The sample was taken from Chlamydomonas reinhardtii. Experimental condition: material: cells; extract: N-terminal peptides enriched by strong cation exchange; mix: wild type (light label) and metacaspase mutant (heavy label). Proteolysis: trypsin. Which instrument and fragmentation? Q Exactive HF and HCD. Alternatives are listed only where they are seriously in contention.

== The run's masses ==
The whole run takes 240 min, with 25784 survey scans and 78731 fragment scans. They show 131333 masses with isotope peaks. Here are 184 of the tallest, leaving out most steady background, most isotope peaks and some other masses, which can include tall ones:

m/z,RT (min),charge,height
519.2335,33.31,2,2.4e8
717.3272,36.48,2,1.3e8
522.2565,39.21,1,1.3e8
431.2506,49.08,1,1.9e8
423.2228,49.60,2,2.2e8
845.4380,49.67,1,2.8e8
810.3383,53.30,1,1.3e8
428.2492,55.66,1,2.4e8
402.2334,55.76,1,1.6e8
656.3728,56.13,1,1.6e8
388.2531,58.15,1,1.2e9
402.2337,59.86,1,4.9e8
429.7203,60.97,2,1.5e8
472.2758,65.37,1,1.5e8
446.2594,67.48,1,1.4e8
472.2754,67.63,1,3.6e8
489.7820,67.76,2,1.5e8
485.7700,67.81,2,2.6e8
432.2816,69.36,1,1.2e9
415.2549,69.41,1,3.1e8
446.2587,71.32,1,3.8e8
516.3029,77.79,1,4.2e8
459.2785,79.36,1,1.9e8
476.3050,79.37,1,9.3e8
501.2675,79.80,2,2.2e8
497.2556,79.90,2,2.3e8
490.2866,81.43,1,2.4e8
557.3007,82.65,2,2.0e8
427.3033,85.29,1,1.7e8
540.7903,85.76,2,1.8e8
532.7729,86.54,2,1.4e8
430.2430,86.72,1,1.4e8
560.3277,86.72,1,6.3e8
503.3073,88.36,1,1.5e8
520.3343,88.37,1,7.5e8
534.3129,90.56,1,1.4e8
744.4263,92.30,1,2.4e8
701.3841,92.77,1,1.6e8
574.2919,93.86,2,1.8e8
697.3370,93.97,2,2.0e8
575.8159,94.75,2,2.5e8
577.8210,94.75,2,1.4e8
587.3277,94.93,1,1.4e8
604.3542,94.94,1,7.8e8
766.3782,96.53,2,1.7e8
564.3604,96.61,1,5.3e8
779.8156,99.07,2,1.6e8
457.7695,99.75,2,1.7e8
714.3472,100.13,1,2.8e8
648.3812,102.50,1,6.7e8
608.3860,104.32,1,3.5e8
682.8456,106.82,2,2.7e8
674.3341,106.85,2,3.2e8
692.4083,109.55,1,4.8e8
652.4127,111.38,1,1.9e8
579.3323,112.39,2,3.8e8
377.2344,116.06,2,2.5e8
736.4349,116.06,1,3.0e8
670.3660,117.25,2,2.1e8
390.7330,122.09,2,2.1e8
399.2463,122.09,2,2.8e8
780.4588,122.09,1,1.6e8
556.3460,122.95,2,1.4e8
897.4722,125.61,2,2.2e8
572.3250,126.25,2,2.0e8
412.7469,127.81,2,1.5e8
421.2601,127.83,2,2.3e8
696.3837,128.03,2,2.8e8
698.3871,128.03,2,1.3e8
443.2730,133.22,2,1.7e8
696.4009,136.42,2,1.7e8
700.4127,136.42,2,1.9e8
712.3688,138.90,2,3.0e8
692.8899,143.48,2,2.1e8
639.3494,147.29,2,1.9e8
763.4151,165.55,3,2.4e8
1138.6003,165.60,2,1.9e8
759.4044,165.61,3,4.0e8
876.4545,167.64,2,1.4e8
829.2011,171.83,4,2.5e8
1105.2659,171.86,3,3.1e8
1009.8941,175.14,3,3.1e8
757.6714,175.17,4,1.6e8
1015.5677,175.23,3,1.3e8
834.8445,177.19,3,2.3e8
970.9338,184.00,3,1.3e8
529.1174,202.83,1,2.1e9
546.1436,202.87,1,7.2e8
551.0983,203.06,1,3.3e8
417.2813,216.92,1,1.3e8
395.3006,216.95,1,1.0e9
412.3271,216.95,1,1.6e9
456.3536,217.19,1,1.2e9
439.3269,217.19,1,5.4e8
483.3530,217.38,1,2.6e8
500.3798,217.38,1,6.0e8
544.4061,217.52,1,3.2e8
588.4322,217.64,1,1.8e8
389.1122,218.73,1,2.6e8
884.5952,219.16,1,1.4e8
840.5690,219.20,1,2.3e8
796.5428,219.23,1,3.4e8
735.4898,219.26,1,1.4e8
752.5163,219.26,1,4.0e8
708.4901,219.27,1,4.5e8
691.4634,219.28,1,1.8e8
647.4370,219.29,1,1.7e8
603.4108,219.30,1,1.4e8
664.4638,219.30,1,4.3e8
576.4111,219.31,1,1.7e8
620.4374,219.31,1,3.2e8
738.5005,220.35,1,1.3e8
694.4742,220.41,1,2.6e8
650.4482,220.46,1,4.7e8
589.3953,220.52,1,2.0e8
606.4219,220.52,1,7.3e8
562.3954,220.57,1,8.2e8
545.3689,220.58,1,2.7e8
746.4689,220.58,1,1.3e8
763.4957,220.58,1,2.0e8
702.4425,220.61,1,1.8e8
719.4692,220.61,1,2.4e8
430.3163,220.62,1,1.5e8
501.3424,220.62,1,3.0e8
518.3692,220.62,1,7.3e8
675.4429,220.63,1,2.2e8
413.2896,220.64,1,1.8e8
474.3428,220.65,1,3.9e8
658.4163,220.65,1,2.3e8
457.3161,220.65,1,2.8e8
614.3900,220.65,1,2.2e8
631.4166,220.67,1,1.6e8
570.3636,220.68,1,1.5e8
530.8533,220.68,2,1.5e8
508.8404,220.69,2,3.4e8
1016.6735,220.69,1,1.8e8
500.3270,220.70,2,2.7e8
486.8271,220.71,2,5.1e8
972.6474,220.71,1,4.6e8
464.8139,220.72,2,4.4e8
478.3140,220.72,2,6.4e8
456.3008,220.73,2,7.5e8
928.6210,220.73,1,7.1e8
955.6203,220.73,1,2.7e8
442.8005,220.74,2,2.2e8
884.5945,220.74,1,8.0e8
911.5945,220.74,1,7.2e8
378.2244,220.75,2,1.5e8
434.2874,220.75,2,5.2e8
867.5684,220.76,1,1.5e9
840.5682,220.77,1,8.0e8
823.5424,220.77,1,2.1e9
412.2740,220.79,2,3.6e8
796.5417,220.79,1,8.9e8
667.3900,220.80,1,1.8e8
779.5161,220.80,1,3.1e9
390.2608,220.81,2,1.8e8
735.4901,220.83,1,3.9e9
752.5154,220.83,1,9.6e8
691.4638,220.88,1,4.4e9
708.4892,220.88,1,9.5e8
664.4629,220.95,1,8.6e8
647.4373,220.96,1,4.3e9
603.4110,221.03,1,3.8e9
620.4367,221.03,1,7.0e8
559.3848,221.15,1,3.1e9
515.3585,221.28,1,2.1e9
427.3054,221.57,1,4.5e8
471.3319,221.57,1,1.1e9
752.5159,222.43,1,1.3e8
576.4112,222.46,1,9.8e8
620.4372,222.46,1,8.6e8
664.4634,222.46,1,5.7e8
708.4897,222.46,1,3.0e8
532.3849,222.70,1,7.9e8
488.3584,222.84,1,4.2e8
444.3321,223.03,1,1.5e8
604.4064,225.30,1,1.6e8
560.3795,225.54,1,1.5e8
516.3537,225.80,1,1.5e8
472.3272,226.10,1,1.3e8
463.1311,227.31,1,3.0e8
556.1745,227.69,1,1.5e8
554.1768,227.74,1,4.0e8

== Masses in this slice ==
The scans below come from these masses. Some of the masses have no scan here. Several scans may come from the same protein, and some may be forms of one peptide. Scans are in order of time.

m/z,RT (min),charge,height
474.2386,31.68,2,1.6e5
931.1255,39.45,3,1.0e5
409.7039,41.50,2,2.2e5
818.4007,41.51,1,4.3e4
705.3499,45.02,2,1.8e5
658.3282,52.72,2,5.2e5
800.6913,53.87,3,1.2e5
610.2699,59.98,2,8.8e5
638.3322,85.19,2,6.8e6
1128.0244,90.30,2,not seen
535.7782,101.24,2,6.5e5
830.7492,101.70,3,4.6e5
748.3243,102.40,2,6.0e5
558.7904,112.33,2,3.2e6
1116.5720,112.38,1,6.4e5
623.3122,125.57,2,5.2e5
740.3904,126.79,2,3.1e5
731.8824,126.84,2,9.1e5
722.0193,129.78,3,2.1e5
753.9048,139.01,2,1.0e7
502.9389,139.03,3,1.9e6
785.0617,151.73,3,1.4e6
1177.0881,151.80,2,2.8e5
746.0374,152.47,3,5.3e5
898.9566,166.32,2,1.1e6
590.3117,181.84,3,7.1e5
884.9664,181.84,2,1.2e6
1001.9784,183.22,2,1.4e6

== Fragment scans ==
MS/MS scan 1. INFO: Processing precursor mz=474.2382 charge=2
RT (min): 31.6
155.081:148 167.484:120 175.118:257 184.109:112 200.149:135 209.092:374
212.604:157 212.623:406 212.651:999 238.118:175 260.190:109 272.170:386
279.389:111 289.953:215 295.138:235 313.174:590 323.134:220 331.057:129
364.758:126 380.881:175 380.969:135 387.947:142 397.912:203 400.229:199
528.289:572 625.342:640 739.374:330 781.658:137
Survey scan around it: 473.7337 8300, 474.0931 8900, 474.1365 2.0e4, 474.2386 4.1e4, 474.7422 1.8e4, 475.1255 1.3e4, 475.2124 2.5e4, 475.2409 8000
Best hit: (-17.03)-QPGGPGAQPR
Estimated confidence: 99%
Source protein: C3H1-type domain-containing protein (CHLRE_13g606750v5, A0A2K3D1I2)
Annotation: 175.118 = y1 | 272.170 = y2 | 400.229 = y3 | 528.289 = y5 | 625.342 = y6 | 313.174 = y6++ | 209.092 = b2 | 323.134 = b4 | 238.118 = a3 | 295.138 = a4 | 155.081 = PG internal

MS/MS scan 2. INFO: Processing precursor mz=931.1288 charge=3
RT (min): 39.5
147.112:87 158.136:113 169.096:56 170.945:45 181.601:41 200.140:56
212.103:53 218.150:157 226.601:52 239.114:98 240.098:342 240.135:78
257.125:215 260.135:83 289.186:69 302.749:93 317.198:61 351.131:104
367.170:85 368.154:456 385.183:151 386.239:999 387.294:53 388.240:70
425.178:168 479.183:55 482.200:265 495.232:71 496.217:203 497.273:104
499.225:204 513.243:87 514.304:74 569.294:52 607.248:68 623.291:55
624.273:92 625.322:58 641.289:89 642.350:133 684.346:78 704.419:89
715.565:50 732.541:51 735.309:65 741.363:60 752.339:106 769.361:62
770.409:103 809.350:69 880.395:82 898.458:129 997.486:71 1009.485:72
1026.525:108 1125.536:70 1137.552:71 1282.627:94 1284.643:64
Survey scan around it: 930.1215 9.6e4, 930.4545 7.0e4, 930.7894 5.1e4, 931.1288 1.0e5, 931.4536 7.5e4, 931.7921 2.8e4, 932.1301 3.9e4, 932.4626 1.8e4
Best hit: QQQQQQQQQQQQQAQAKPASGGLAR
Estimated confidence: 60%
Alternative assignments: another sequence or form - 40%
Source protein: C3H1-type domain-containing protein (CHLRE_13g606750v5, A0A2K3D1I2), if the peptide is right
Annotation: 257.125 = b2 | 385.183 = b3 | 513.243 = b4 | 769.361 = b6 | 239.114 = b2-H2O | 240.098 = b2-NH3 | 367.170 = b3-H2O | 368.154 = b3-NH3 | 495.232 = b4-H2O | 496.217 = b4-NH3 | 623.291 = b5-H2O | 624.273 = b5-NH3 | 752.339 = b6-NH3 | 880.395 = b7-NH3 | 741.363 = a6

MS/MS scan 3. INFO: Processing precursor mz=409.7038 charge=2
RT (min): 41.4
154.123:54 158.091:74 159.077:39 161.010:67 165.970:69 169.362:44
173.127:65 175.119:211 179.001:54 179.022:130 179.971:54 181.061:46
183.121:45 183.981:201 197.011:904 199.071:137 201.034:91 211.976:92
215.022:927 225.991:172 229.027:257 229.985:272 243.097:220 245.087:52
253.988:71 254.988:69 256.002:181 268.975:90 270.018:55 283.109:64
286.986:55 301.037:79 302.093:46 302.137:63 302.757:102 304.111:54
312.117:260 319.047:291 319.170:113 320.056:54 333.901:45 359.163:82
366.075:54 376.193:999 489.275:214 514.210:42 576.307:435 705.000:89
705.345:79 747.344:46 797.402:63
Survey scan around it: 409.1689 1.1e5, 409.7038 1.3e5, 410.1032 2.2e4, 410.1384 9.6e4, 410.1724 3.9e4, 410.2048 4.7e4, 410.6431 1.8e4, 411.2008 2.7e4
Best hit: (+42.01)-AESLGGSR
Estimated confidence: 99%
Source protein: EML-like second beta-propeller domain-containing protein (CHLRE_06g303400v5, A0A2K3DR49)
Annotation: 175.119 = y1 | 319.170 = y3 | 376.193 = y4 | 489.275 = y5 | 576.307 = y6 | 705.345 = y7 | 243.097 = b2 | 158.091 = y1-NH3 | 359.163 = y4-NH3 | 312.117 = b3-H2O | 302.137 = a3

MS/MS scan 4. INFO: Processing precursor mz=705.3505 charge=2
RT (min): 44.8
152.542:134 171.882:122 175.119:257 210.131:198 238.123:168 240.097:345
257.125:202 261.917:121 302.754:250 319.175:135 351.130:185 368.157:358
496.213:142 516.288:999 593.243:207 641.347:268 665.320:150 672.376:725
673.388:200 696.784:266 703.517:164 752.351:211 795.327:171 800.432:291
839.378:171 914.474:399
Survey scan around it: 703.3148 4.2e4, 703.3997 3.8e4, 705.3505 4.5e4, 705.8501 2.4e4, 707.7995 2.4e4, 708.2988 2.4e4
Best hit: (-17.03)-QQQQNQGVGGGGLR
Estimated confidence: 99%
Source protein: UBC core domain-containing protein (CHLRE_10g429000v5, A0A2K3D9Q5)
Annotation: 175.119 = y1 | 516.288 = y6 | 672.376 = y8 | 800.432 = y9 | 914.474 = y10 | 240.097 = b2 | 368.157 = b3 | 496.213 = b4 | 795.327 = b7 | 351.130 = b3-NH3 | 257.125 = QQ internal

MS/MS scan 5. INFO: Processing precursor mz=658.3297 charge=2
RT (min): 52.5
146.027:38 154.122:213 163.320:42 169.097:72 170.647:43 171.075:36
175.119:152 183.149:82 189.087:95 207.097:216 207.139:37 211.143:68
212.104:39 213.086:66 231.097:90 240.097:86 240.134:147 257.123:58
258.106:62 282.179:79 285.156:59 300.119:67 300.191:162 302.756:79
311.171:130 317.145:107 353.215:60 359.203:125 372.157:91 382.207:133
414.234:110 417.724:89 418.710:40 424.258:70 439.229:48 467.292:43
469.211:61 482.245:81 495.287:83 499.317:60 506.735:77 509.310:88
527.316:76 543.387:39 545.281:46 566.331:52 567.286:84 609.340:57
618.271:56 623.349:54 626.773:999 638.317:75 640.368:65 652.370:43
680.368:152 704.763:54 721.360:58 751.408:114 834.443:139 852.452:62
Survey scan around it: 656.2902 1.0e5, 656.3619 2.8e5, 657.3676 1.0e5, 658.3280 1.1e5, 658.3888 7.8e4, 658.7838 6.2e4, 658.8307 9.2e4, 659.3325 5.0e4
Best hit: LPAAAAGGAATEQTS
Estimated confidence: 99%
Source protein: CMP/dCMP-type deaminase domain-containing protein (CHLRE_10g439200v5, A8IIP4)
Annotation: 207.097 = y2 | 211.143 = b2 | 282.179 = b3 | 353.215 = b4 | 424.258 = b5 | 495.287 = b6 | 609.340 = b8 | 680.368 = b9 | 751.408 = b10 | 852.452 = b11 | 189.087 = y2-H2O | 317.145 = y3-H2O | 618.271 = y6-H2O | 834.443 = b11-H2O | 183.149 = a2 | 467.292 = a6 | 652.370 = a9 | 240.134 = PAA internal | 257.123 = AAGG internal | 285.156 = AAAA internal | 311.171 = PAAA internal | 382.207 = PAAAA internal | 439.229 = PAAAAG internal

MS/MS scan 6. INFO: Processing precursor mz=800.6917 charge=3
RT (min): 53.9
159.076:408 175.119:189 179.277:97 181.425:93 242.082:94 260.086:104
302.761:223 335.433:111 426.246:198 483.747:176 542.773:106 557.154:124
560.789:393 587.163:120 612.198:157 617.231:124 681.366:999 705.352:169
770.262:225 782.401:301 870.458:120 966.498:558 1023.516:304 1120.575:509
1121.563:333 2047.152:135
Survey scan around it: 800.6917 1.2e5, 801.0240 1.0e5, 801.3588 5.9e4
Best hit: SAASGDATDSESNSPGPSTPSAPGPR
Estimated confidence: 90%
Source protein: N-acetyltransferase domain-containing protein (CHLRE_06g269100v5, A0A2K3DN74)
Annotation: 175.119 = y1 | 426.246 = y4 | 681.366 = y7 | 966.498 = y10 | 483.747 = y10++ | 1023.516 = y11 | 1120.575 = y12 | 560.789 = y12++ | 159.076 = b2 | 260.086 = SGD internal

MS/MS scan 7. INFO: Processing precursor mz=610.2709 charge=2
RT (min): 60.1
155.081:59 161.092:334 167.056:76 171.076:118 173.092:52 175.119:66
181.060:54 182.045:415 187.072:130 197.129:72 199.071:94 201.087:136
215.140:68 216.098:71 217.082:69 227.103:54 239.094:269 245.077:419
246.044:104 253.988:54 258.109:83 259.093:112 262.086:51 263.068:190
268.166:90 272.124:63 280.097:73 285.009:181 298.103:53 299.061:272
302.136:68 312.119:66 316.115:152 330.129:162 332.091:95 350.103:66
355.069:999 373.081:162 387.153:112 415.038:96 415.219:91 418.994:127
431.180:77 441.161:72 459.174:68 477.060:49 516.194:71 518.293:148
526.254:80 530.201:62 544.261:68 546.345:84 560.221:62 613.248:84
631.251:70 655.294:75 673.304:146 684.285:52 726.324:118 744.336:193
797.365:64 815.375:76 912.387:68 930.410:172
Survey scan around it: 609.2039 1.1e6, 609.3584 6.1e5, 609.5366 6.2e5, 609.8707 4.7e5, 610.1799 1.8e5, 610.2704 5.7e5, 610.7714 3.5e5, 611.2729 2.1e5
Best hit: LTAEEEAADEAA
Estimated confidence: 99%
Source protein: MEKHLA domain-containing protein (CHLRE_17g721650v5, A0A2K3CQC0)
Annotation: 161.092 = y2 | 215.140 = b2 | 415.219 = b4 | 544.261 = b5 | 673.304 = b6 | 744.336 = b7 | 815.375 = b8 | 930.410 = b9 | 272.124 = y3-H2O | 387.153 = y4-H2O | 197.129 = b2-H2O | 268.166 = b3-H2O | 526.254 = b5-H2O | 655.294 = b6-H2O | 726.324 = b7-H2O | 797.365 = b8-H2O | 912.387 = b9-H2O | 258.109 = AAD internal | 298.103 = ADE-H2O internal | 302.136 = TAE internal | 312.119 = AEE-H2O internal | 316.115 = ADE internal | 330.129 = AEE internal | 431.180 = TAEE internal | 459.174 = AEEE internal

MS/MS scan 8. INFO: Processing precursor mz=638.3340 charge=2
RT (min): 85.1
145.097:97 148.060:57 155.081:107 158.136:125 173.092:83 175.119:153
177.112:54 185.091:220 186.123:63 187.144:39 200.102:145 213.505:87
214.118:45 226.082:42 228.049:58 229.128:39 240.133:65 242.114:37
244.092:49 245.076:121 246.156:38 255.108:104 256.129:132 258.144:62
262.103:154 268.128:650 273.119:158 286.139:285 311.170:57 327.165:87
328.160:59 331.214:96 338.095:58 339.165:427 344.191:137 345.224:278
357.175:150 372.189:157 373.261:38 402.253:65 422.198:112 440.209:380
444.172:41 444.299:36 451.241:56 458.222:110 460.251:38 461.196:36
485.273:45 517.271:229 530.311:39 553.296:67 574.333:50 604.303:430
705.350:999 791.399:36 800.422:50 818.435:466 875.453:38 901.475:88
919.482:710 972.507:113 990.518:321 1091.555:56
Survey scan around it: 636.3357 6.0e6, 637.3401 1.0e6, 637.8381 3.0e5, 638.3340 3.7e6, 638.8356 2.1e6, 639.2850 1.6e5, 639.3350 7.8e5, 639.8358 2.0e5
Best hit: (+42.01)-AATATLTSGDVAR
Estimated confidence: 99%
Source protein: Replication protein A subunit (CHLRE_16g651000v5, A8J9G7)
Annotation: 175.119 = y1 | 246.156 = y2 | 345.224 = y3 | 460.251 = y4 | 517.271 = y5 | 604.303 = y6 | 705.350 = y7 | 818.435 = y8 | 919.482 = y9 | 990.518 = y10 | 185.091 = b2 | 286.139 = b3 | 357.175 = b4 | 458.222 = b5 | 229.128 = y2-NH3 | 800.422 = y8-H2O | 901.475 = y9-H2O | 451.241 = y9-H2O++ | 972.507 = y10-H2O | 268.128 = b3-H2O | 339.165 = b4-H2O | 440.209 = b5-H2O | 553.296 = b6-H2O | 258.144 = a3 | 145.097 = AT-CO internal | 155.081 = AT-H2O internal | 173.092 = AT internal

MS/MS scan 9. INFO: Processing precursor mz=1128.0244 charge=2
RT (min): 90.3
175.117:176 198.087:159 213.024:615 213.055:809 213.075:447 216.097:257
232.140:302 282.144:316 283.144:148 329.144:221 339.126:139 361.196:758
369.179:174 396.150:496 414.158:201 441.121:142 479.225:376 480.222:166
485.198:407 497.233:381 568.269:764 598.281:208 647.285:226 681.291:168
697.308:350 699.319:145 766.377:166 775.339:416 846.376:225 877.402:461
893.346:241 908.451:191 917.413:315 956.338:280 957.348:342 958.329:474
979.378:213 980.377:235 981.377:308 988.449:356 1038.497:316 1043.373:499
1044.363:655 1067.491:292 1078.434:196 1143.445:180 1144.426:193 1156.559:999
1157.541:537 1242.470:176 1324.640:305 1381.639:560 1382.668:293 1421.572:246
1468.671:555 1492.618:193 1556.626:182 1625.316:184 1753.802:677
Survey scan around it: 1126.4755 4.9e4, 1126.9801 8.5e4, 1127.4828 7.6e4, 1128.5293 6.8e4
Best hit: QTGSGAPSTSGPAPAAAAGAGGGDWR
Estimated confidence: 90%
Source protein: Peptidylprolyl isomerase (CHLRE_10g457000v5, A0A2K3DBL2)
Annotation: 175.117 = y1 | 361.196 = y2 | 647.285 = y6 | 775.339 = y8 | 846.376 = y9 | 917.413 = y10 | 988.449 = y11 | 1156.559 = y13 | 1324.640 = y15 | 1381.639 = y16 | 1468.671 = y17 | 1753.802 = y20 | 877.402 = y20++ | 414.158 = b5-NH3 | 485.198 = b6-NH3 | 198.087 = SGA-H2O internal | 216.097 = SGA internal

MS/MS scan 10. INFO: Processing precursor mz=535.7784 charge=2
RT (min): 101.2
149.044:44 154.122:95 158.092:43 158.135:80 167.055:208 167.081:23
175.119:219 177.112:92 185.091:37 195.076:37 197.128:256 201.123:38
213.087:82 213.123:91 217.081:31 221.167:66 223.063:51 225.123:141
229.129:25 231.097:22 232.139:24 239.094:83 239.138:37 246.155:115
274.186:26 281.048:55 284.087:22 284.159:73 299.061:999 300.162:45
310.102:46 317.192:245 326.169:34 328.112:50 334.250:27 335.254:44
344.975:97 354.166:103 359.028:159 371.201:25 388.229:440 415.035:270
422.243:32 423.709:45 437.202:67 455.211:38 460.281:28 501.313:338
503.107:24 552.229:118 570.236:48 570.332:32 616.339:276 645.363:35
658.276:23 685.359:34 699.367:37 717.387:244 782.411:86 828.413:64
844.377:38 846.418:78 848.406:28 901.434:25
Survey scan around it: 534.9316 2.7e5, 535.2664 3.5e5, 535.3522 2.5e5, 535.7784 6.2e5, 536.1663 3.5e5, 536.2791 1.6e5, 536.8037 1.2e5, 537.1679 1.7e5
Best hit: (-17.03)-QLETDLAAAR
Estimated confidence: 99%
Source protein: G domain-containing protein (CHLRE_14g616600v5, A0A2K3CXP1)
Annotation: 175.119 = y1 | 246.155 = y2 | 317.192 = y3 | 388.229 = y4 | 501.313 = y5 | 616.339 = y6 | 717.387 = y7 | 225.123 = b2 | 354.166 = b3 | 455.211 = b4 | 570.236 = b5 | 158.092 = y1-NH3 | 229.129 = y2-NH3 | 371.201 = y4-NH3 | 828.413 = y8-H2O | 437.202 = b4-H2O | 552.229 = b5-H2O | 197.128 = a2 | 326.169 = a3 | 213.087 = ET-H2O internal | 217.081 = TD internal | 231.097 = ET internal

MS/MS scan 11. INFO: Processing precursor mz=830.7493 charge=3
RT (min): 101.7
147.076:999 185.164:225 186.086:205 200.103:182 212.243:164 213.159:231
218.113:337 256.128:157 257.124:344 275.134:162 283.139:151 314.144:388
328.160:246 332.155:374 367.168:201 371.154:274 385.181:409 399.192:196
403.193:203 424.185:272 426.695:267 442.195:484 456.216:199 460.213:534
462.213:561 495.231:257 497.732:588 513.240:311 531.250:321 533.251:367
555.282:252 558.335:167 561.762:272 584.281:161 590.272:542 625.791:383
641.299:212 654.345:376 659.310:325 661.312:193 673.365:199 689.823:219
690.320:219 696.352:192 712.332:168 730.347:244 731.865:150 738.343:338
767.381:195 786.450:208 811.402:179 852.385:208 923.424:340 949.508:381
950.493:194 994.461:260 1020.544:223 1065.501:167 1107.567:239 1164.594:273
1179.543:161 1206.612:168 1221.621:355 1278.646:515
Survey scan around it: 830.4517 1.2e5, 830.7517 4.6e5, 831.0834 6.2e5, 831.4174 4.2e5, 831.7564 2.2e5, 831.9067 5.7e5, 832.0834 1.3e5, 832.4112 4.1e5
Best hit: LVPASDAPAGAGGAAAGGAAGAVAGAAGAGGAQ
Estimated confidence: 90%
Source protein: DUF3172 domain-containing protein (CHLRE_10g453000v5, A0A2K3DBA9)
Annotation: 147.076 = y1 | 218.113 = y2 | 275.134 = y3 | 332.155 = y4 | 403.193 = y5 | 460.213 = y6 | 531.250 = y7 | 659.310 = y9 | 730.347 = y10 | 213.159 = b2 | 654.345 = b7 | 950.493 = b11 | 1206.612 = b15 | 200.103 = y2-H2O | 257.124 = y3-H2O | 314.144 = y4-H2O | 185.164 = a2 | 186.086 = GAG internal | 256.128 = PAS internal | 371.154 = PASD internal | 442.195 = PASDA internal

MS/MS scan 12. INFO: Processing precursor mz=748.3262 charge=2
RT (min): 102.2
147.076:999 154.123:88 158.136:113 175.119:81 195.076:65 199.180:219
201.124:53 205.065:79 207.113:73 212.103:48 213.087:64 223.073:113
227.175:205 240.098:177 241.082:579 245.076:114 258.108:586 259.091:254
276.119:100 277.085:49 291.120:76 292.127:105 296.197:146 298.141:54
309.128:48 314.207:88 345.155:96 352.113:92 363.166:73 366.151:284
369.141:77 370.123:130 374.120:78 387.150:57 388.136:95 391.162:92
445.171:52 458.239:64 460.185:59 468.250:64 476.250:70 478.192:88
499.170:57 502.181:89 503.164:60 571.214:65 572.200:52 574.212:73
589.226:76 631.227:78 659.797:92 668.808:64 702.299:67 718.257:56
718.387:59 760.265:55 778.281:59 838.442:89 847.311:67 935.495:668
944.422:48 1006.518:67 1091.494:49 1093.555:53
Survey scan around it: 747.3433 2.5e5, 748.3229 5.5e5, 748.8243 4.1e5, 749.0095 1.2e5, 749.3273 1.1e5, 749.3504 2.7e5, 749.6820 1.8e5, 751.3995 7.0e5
Best hit: ILSFGADEEEEEQ
Estimated confidence: 90%
Source protein: Uncharacterized protein (CHLRE_02g096601v5, A0A2K3E1Z8)
Annotation: 147.076 = y1 | 276.119 = y2 | 227.175 = b2 | 314.207 = b3 | 1091.494 = b10 | 258.108 = y2-H2O | 259.091 = y2-NH3 | 387.150 = y3-H2O | 388.136 = y3-NH3 | 296.197 = b3-H2O | 199.180 = a2 | 292.127 = SFG internal | 363.166 = SFGA internal | 374.120 = DEE internal | 391.162 = FGAD internal | 503.164 = DEEE internal

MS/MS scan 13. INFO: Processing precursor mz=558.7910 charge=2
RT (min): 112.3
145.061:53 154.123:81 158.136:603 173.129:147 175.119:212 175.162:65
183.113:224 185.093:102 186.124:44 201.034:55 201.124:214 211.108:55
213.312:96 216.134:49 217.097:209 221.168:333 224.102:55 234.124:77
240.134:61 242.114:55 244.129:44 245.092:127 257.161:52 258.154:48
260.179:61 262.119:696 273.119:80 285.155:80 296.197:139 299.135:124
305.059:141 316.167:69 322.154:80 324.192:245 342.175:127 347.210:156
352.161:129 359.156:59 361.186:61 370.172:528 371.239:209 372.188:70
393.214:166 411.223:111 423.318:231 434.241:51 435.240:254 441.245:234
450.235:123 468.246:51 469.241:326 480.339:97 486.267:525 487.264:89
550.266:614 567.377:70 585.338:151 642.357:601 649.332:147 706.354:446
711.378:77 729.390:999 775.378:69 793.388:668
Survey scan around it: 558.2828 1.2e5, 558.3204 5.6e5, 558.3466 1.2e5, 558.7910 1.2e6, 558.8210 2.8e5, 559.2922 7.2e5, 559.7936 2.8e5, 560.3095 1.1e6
Best hit: (-17.03)-QVISGVDLM(+15.99)R
Estimated confidence: 99%
Source protein: Uncharacterized protein (CHLRE_06g251400v5, A8HYN3)
Annotation: 175.119 = y1 | 322.154 = y2 | 435.240 = y3 | 550.266 = y4 | 649.332 = y5 | 706.354 = y6 | 793.388 = y7 | 211.108 = b2 | 324.192 = b3 | 411.223 = b4 | 468.246 = b5 | 258.154 = y2-CH4SO | 371.239 = y3-CH4SO | 486.267 = y4-CH4SO | 585.338 = y5-CH4SO | 316.167 = y5-H2O++ | 642.357 = y6-CH4SO | 729.390 = y7-CH4SO | 775.378 = y7-H2O | 393.214 = b4-H2O | 450.235 = b5-H2O | 183.113 = a2 | 296.197 = a3 | 244.129 = SGV internal | 359.156 = SGVD internal

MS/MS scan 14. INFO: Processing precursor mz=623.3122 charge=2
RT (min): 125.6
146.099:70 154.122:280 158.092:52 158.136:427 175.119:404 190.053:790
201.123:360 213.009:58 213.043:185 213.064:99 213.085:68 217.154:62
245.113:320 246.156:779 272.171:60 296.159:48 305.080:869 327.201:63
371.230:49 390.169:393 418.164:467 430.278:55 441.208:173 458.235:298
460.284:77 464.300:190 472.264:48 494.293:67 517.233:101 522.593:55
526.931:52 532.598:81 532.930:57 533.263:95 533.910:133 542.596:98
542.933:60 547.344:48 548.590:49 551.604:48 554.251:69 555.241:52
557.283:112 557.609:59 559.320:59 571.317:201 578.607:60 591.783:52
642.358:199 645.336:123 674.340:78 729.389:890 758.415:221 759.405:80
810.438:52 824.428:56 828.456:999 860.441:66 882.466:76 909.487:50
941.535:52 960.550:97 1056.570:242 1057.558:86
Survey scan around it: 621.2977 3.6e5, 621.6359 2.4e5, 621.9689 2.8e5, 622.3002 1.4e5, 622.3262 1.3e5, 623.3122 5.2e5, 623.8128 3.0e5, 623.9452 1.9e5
Best hit: (+42.01)-M(+15.99)DIVSALPDAR
Estimated confidence: 99%
Source protein: MYND-type domain-containing protein (CHLRE_05g232300v5, A0A2K3DRW6)
Annotation: 175.119 = y1 | 246.156 = y2 | 458.235 = y4 | 571.317 = y5 | 642.358 = y6 | 729.389 = y7 | 828.456 = y8 | 941.535 = y9 | 1056.570 = y10 | 190.053 = b1 | 305.080 = b2 | 418.164 = b3 | 517.233 = b4 | 158.092 = y1-NH3 | 441.208 = y4-NH3 | 390.169 = a3 | 213.085 = PD internal | 371.230 = IVSA internal

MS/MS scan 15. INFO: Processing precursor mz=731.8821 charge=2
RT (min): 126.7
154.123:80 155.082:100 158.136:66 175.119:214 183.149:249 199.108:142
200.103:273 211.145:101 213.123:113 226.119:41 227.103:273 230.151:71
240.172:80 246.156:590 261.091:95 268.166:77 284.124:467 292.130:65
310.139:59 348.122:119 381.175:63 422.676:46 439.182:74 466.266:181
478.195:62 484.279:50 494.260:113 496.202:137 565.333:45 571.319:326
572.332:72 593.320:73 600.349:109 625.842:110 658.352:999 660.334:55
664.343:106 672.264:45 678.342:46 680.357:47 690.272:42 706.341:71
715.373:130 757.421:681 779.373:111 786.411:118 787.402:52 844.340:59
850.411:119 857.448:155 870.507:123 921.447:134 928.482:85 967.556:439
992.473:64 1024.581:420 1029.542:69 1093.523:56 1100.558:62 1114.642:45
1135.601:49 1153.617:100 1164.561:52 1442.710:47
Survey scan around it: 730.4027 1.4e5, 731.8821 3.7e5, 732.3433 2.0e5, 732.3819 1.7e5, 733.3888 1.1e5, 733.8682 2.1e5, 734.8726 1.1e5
Best hit: (-17.03)-QTPEGPIVSPLDAR
Estimated confidence: 99%
Source protein: Myosin heavy chain (CHLRE_16g658650v5, A0A2K3CTD1)
Annotation: 175.119 = y1 | 246.156 = y2 | 571.319 = y5 | 658.352 = y6 | 757.421 = y7 | 870.507 = y8 | 967.556 = y9 | 484.279 = y9++ | 1024.581 = y10 | 1153.617 = y11 | 625.842 = y12++ | 310.139 = b3 | 439.182 = b4 | 496.202 = b5 | 706.341 = b7 | 1135.601 = y11-H2O | 292.130 = b3-H2O | 478.195 = b5-H2O | 787.402 = b8-H2O | 678.342 = a7 | 155.082 = GP internal | 183.149 = PI-CO internal | 199.108 = TP internal | 211.145 = PI internal | 227.103 = PE internal | 268.166 = GPI internal | 284.124 = PEG internal | 381.175 = PEGP internal | 494.260 = PEGPI internal

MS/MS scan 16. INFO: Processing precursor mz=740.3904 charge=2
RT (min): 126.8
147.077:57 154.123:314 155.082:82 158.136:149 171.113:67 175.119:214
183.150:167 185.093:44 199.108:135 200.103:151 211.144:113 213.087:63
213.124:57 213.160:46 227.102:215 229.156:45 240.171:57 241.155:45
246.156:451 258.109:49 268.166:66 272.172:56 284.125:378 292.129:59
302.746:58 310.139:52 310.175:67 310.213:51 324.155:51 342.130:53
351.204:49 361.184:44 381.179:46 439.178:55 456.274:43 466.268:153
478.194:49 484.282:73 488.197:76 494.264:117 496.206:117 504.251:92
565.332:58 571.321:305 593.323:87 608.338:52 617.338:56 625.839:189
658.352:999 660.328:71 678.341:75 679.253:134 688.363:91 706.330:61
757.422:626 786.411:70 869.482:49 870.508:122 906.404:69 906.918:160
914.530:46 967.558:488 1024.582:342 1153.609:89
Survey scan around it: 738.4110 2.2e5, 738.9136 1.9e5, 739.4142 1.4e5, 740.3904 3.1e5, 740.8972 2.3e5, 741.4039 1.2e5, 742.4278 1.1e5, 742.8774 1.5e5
Relative to scan 15, the neutral mass is about 17.02 Da heavier. Recurring here: that scan's y5, y6, y7, y8, y9, y9++, y10 and y12++.
Best hit: QTPEGPIVSPLDAR
Estimated confidence: 99%
Source protein: Myosin heavy chain (CHLRE_16g658650v5, A0A2K3CTD1)
Annotation: 175.119 = y1 | 246.156 = y2 | 361.184 = y3 | 571.321 = y5 | 658.352 = y6 | 757.422 = y7 | 870.508 = y8 | 967.558 = y9 | 484.282 = y9++ | 1024.582 = y10 | 625.839 = y12++ | 213.087 = b2-NH3 | 310.139 = b3-NH3 | 439.178 = b4-NH3 | 496.206 = b5-NH3 | 155.082 = GP internal | 171.113 = TP-CO internal | 183.150 = PI-CO internal | 185.093 = SP internal | 199.108 = TP internal | 211.144 = PI internal | 213.160 = IV internal | 227.102 = PE internal | 268.166 = GPI internal | 284.125 = PEG internal | 310.213 = PIV internal | 381.179 = PEGP internal | 494.264 = PEGPI internal

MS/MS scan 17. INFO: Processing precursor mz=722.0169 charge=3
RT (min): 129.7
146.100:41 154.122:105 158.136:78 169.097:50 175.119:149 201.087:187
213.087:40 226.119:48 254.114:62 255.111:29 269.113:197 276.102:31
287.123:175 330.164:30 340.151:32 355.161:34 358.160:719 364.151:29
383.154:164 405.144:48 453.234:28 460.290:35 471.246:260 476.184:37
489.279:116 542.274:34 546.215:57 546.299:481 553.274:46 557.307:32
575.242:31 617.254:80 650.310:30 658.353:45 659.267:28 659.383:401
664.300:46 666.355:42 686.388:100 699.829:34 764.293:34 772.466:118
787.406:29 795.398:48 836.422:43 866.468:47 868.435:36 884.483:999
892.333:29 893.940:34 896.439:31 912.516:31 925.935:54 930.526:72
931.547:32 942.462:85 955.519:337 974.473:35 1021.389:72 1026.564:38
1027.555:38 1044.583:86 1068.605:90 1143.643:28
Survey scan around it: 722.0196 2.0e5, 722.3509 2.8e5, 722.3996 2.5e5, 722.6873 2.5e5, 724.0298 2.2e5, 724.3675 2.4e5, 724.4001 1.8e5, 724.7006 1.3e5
Best hit: (-17.03)-QAAEYAM(+15.99)QEVNGTIIGGSAVR
Estimated confidence: 99%
Source protein: RRM domain-containing protein (CHLRE_16g652900v5, A0A2K3CSY9)
Annotation: 175.119 = y1 | 489.279 = y5 | 546.299 = y6 | 659.383 = y7 | 772.466 = y8 | 930.526 = y10 | 1044.583 = y11 | 1143.643 = y12 | 254.114 = b3 | 383.154 = b4 | 546.215 = b5 | 617.254 = b6 | 764.293 = b7 | 892.333 = b8 | 1021.389 = b9 | 912.516 = y10-H2O | 1026.564 = y11-H2O | 1027.555 = y11-NH3 | 226.119 = a3 | 355.161 = a4 | 364.151 = AEY internal | 405.144 = M(+15.99)QE internal | 476.184 = AM(+15.99)QE internal

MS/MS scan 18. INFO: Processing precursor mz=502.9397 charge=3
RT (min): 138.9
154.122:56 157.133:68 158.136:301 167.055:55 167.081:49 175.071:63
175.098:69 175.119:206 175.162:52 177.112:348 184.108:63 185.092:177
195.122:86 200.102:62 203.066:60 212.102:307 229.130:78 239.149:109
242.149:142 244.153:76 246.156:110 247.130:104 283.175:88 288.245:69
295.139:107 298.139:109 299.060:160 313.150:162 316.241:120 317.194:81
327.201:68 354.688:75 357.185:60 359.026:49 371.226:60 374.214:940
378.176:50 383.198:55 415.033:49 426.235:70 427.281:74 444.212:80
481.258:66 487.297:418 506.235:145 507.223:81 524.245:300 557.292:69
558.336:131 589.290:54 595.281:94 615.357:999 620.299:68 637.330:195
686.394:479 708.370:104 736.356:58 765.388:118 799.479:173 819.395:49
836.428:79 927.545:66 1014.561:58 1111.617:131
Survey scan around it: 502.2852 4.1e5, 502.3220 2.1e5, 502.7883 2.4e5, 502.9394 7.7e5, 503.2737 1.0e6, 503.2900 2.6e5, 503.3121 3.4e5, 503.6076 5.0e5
Best hit: (+42.01)-AAPNPSQLAGALGAAR
Estimated confidence: 99%
Source protein: Prohibitin (CHLRE_02g088000v5, A8I8V6)
Annotation: 175.119 = y1 | 246.156 = y2 | 317.194 = y3 | 374.214 = y4 | 487.297 = y5 | 244.153 = y5++ | 558.336 = y6 | 615.357 = y7 | 686.394 = y8 | 799.479 = y9 | 927.545 = y10 | 1014.561 = y11 | 1111.617 = y12 | 185.092 = b2 | 229.130 = y2-NH3 | 357.185 = y4-NH3 | 167.081 = b2-H2O | 378.176 = b4-H2O | 184.108 = PN-CO internal | 200.102 = AGA internal | 212.102 = PN internal | 242.149 = QL internal | 295.139 = PSQ-H2O internal | 313.150 = PSQ internal | 426.235 = PSQL internal | 524.245 = PNPSQ internal | 637.330 = PNPSQL internal

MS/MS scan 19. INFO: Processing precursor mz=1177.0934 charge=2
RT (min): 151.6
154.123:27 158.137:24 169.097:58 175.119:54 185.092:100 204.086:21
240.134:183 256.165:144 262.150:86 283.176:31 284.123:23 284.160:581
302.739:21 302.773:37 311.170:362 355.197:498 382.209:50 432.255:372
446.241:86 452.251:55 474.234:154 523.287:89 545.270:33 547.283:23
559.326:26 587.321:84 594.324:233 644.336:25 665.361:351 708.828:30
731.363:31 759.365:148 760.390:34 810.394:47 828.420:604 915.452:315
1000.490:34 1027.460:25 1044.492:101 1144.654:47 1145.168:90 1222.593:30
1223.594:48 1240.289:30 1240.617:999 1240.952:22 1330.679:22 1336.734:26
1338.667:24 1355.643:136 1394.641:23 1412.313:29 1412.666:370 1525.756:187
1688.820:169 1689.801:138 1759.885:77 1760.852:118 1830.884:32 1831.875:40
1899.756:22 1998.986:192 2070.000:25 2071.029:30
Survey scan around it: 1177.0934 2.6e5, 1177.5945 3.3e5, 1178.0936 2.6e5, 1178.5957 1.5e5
Best hit: (+42.01)-AAVAPAAAYLGDPVESPPSDGISR
Estimated confidence: 99%
Source protein: Uncharacterized protein (CHLRE_04g215750v5, A0A2K3DTR4)
Annotation: 175.119 = y1 | 262.150 = y2 | 432.255 = y4 | 547.283 = y5 | 731.363 = y7 | 915.452 = y9 | 1044.492 = y10 | 1240.617 = y12 | 1355.643 = y13 | 1412.666 = y14 | 1688.820 = y16 | 1830.884 = y18 | 1998.986 = y20 | 2070.000 = y21 | 185.092 = b2 | 284.160 = b3 | 355.197 = b4 | 452.251 = b5 | 523.287 = b6 | 594.324 = b7 | 665.361 = b8 | 828.420 = b9 | 1525.756 = b16 | 1027.460 = y10-NH3 | 1222.593 = y12-H2O | 1223.594 = y12-NH3 | 1394.641 = y14-H2O | 256.165 = a3 | 169.097 = AP internal | 240.134 = APA internal | 311.170 = APAA internal | 474.234 = PAAAY internal | 587.321 = PAAAYL internal | 1831.875 = y18 isotope

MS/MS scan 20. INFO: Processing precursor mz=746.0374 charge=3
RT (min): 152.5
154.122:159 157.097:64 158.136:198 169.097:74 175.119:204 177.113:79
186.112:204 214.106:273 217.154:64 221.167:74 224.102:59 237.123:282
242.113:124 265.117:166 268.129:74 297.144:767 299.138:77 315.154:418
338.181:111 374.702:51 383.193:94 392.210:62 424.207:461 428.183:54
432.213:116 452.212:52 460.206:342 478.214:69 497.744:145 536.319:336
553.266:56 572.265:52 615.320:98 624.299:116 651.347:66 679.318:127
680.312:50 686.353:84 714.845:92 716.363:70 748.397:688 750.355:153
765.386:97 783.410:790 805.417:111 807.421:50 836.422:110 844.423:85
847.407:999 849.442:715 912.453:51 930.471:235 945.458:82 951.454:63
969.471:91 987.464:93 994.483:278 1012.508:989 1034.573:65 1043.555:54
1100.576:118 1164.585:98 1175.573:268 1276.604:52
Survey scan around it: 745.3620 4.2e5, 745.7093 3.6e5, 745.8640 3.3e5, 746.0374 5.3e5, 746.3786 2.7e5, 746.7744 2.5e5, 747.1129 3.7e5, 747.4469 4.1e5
Best hit: AAGPSSTAATSGLGLFPAGM(+15.99)QTAR
Estimated confidence: 90%
Source protein: G domain-containing protein (CHLRE_14g616600v5, A0A2K3CXP1)
Annotation: 175.119 = y1 | 679.318 = y6 | 750.355 = y7 | 847.407 = y8 | 424.207 = y8++ | 994.483 = y9 | 497.744 = y9++ | 1164.585 = y11 | 572.265 = b7 | 615.320 = y6-CH4SO | 686.353 = y7-CH4SO | 783.410 = y8-CH4SO | 392.210 = y8-CH4SO++ | 1043.555 = y10-CH4SO | 1100.576 = y11-CH4SO | 224.102 = GPS-H2O internal | 242.113 = GPS internal

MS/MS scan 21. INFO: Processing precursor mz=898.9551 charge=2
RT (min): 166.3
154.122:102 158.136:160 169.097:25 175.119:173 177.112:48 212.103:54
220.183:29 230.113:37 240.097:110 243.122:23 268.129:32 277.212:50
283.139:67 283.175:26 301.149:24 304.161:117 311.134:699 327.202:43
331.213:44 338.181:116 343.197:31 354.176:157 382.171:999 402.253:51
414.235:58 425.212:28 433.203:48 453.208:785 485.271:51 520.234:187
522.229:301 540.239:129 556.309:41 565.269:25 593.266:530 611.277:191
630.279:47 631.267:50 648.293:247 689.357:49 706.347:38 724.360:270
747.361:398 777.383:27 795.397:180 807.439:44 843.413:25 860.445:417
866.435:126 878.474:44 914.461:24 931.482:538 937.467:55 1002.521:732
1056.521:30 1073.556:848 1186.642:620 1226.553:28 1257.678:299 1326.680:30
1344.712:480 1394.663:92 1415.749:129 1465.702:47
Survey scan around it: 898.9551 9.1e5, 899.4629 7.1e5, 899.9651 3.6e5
Best hit: (-17.03)-QQAAASALAAALVQSEER
Estimated confidence: 99%
Source protein: Uncharacterized protein (CHLRE_09g417200v5, A8J538)
Annotation: 175.119 = y1 | 304.161 = y2 | 433.203 = y3 | 520.234 = y4 | 648.293 = y5 | 747.361 = y6 | 860.445 = y7 | 931.482 = y8 | 1002.521 = y9 | 1073.556 = y10 | 1186.642 = y11 | 1257.678 = y12 | 1344.712 = y13 | 1415.749 = y14 | 240.097 = b2 | 311.134 = b3 | 382.171 = b4 | 453.208 = b5 | 540.239 = b6 | 611.277 = b7 | 724.360 = b8 | 795.397 = b9 | 866.435 = b10 | 937.467 = b11 | 630.279 = y5-H2O | 631.267 = y5-NH3 | 843.413 = y7-NH3 | 914.461 = y8-NH3 | 1056.521 = y10-NH3 | 522.229 = b6-H2O | 593.266 = b7-H2O | 706.347 = b8-H2O | 777.383 = b9-H2O | 212.103 = a2 | 283.139 = a3 | 354.176 = a4 | 425.212 = a5 | 230.113 = AAS internal | 301.149 = AAAS internal | 327.202 = ALAA internal | 343.197 = ASAL internal

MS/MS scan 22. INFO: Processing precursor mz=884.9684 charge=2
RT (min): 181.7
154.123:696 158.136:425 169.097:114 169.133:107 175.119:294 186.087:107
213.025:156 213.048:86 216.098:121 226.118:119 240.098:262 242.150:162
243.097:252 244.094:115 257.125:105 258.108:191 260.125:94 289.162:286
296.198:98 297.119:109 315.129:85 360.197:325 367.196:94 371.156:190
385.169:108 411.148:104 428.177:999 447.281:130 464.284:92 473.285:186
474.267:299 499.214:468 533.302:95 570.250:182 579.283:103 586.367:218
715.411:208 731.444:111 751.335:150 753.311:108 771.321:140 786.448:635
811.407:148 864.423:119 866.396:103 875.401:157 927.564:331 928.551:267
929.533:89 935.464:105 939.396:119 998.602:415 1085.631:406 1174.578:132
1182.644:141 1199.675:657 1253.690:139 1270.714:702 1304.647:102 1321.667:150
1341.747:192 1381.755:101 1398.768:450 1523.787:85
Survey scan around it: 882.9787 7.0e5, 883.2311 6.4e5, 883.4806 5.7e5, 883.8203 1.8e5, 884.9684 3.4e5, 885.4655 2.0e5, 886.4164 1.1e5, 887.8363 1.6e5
Best hit: (+42.01)-AEQGAANSLVAELLAGGR
Estimated confidence: 99%
Source protein: CCAAT-binding factor domain-containing protein (CHLRE_01g068377v5, A0A2K3E8I4)
Annotation: 175.119 = y1 | 289.162 = y3 | 360.197 = y4 | 473.285 = y5 | 586.367 = y6 | 715.411 = y7 | 786.448 = y8 | 998.602 = y10 | 1085.631 = y11 | 1199.675 = y12 | 1270.714 = y13 | 1341.747 = y14 | 1398.768 = y15 | 243.097 = b2 | 371.156 = b3 | 428.177 = b4 | 499.214 = b5 | 570.250 = b6 | 771.321 = b8 | 1182.644 = y12-NH3 | 1253.690 = y13-NH3 | 411.148 = b4-NH3 | 753.311 = b8-H2O | 866.396 = b9-H2O | 186.087 = QG internal | 240.098 = EQ-H2O internal | 242.150 = LAG internal | 257.125 = QGA internal | 258.108 = EQ internal | 297.119 = EQG-H2O internal | 315.129 = EQG internal

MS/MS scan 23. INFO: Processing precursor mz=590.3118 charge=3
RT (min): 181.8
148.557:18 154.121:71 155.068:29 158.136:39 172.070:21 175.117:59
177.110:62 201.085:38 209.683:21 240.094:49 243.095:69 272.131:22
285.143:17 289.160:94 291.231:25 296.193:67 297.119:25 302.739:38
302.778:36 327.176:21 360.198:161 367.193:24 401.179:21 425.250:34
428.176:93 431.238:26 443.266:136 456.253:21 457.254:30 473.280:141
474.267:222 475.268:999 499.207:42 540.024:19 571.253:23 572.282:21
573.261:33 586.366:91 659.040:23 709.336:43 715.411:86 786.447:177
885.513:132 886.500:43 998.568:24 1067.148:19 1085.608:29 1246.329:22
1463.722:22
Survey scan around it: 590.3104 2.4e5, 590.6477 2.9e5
The same neutral mass as scan 22, in a different charge state and at about the same time. Shared peaks include that scan's b5, y1, y3, y4, y5, y6, y7 and y8.
Best hit: (+42.01)-AEQGAANSLVAELLAGGR
Estimated confidence: 99%
Source protein: CCAAT-binding factor domain-containing protein (CHLRE_01g068377v5, A0A2K3E8I4)
Annotation: 175.117 = y1 | 289.160 = y3 | 360.198 = y4 | 473.280 = y5 | 586.366 = y6 | 715.411 = y7 | 786.447 = y8 | 885.513 = y9 | 443.266 = y9++ | 243.095 = b2 | 428.176 = b4 | 499.207 = b5 | 272.131 = y3-NH3 | 456.253 = y5-NH3 | 1463.722 = b15-NH3

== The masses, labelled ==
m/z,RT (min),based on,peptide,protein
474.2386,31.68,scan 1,(-17.03)-QPGGPGAQPR,C3H1-type domain-containing protein (A0A2K3D1I2)
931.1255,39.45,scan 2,QQQQQQQQQQQQQAQAKPASGGLAR (uncertain),"C3H1-type domain-containing protein (A0A2K3D1I2), if the peptide is right"
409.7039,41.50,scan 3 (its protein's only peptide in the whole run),(+42.01)-AESLGGSR,EML-like second beta-propeller domain-containing protein (A0A2K3DR49) (rests on one peptide)
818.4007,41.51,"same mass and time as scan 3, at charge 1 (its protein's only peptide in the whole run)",(+42.01)-AESLGGSR,EML-like second beta-propeller domain-containing protein (A0A2K3DR49) (rests on one peptide)
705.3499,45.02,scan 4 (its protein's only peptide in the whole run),(-17.03)-QQQQNQGVGGGGLR,UBC core domain-containing protein (A0A2K3D9Q5) (rests on one peptide)
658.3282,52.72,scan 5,LPAAAAGGAATEQTS,CMP/dCMP-type deaminase domain-containing protein (A8IIP4)
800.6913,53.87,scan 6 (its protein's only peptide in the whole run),SAASGDATDSESNSPGPSTPSAPGPR,N-acetyltransferase domain-containing protein (A0A2K3DN74) (rests on one peptide)
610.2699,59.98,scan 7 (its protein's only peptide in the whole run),LTAEEEAADEAA,MEKHLA domain-containing protein (A0A2K3CQC0) (rests on one peptide)
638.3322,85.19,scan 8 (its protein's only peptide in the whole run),(+42.01)-AATATLTSGDVAR,Replication protein A subunit (A8J9G7) (rests on one peptide)
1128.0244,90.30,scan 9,QTGSGAPSTSGPAPAAAAGAGGGDWR,Peptidylprolyl isomerase (A0A2K3DBL2)
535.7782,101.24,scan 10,(-17.03)-QLETDLAAAR,G domain-containing protein (A0A2K3CXP1)
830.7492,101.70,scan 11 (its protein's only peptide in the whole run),LVPASDAPAGAGGAAAGGAAGAVAGAAGAGGAQ,DUF3172 domain-containing protein (A0A2K3DBA9) (rests on one peptide)
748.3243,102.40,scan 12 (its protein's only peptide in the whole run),ILSFGADEEEEEQ,Uncharacterized protein (A0A2K3E1Z8) (rests on one peptide)
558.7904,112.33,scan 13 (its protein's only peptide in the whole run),(-17.03)-QVISGVDLM(+15.99)R,Uncharacterized protein (A8HYN3) (rests on one peptide)
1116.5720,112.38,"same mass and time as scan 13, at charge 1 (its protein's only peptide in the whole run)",(-17.03)-QVISGVDLM(+15.99)R,Uncharacterized protein (A8HYN3) (rests on one peptide)
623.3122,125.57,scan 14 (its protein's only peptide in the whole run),(+42.01)-M(+15.99)DIVSALPDAR,MYND-type domain-containing protein (A0A2K3DRW6) (rests on one peptide)
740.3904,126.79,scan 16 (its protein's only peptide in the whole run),QTPEGPIVSPLDAR,Myosin heavy chain (A0A2K3CTD1) (rests on one peptide)
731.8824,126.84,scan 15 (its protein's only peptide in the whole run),(-17.03)-QTPEGPIVSPLDAR,Myosin heavy chain (A0A2K3CTD1) (rests on one peptide)
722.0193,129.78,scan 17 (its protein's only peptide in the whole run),(-17.03)-QAAEYAM(+15.99)QEVNGTIIGGSAVR,RRM domain-containing protein (A0A2K3CSY9) (rests on one peptide)
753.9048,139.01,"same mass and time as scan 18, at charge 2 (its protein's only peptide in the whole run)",(+42.01)-AAPNPSQLAGALGAAR,Prohibitin (A8I8V6) (rests on one peptide)
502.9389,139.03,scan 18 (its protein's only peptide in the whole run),(+42.01)-AAPNPSQLAGALGAAR,Prohibitin (A8I8V6) (rests on one peptide)
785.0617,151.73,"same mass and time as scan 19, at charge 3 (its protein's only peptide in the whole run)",(+42.01)-AAVAPAAAYLGDPVESPPSDGISR,Uncharacterized protein (A0A2K3DTR4) (rests on one peptide)
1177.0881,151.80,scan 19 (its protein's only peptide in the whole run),(+42.01)-AAVAPAAAYLGDPVESPPSDGISR,Uncharacterized protein (A0A2K3DTR4) (rests on one peptide)
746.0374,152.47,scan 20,AAGPSSTAATSGLGLFPAGM(+15.99)QTAR,G domain-containing protein (A0A2K3CXP1)
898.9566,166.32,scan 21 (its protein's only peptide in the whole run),(-17.03)-QQAAASALAAALVQSEER,Uncharacterized protein (A8J538) (rests on one peptide)
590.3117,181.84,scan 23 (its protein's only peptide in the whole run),(+42.01)-AEQGAANSLVAELLAGGR,CCAAT-binding factor domain-containing protein (A0A2K3E8I4) (rests on one peptide)
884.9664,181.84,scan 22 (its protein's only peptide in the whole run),(+42.01)-AEQGAANSLVAELLAGGR,CCAAT-binding factor domain-containing protein (A0A2K3E8I4) (rests on one peptide)
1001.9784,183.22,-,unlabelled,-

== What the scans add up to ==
- Scans 10 and 20: 2 peptides of G domain-containing protein (CHLRE_14g616600v5, A0A2K3CXP1). These scans cover residues 71-94 and 708-717 of its 1049 residues.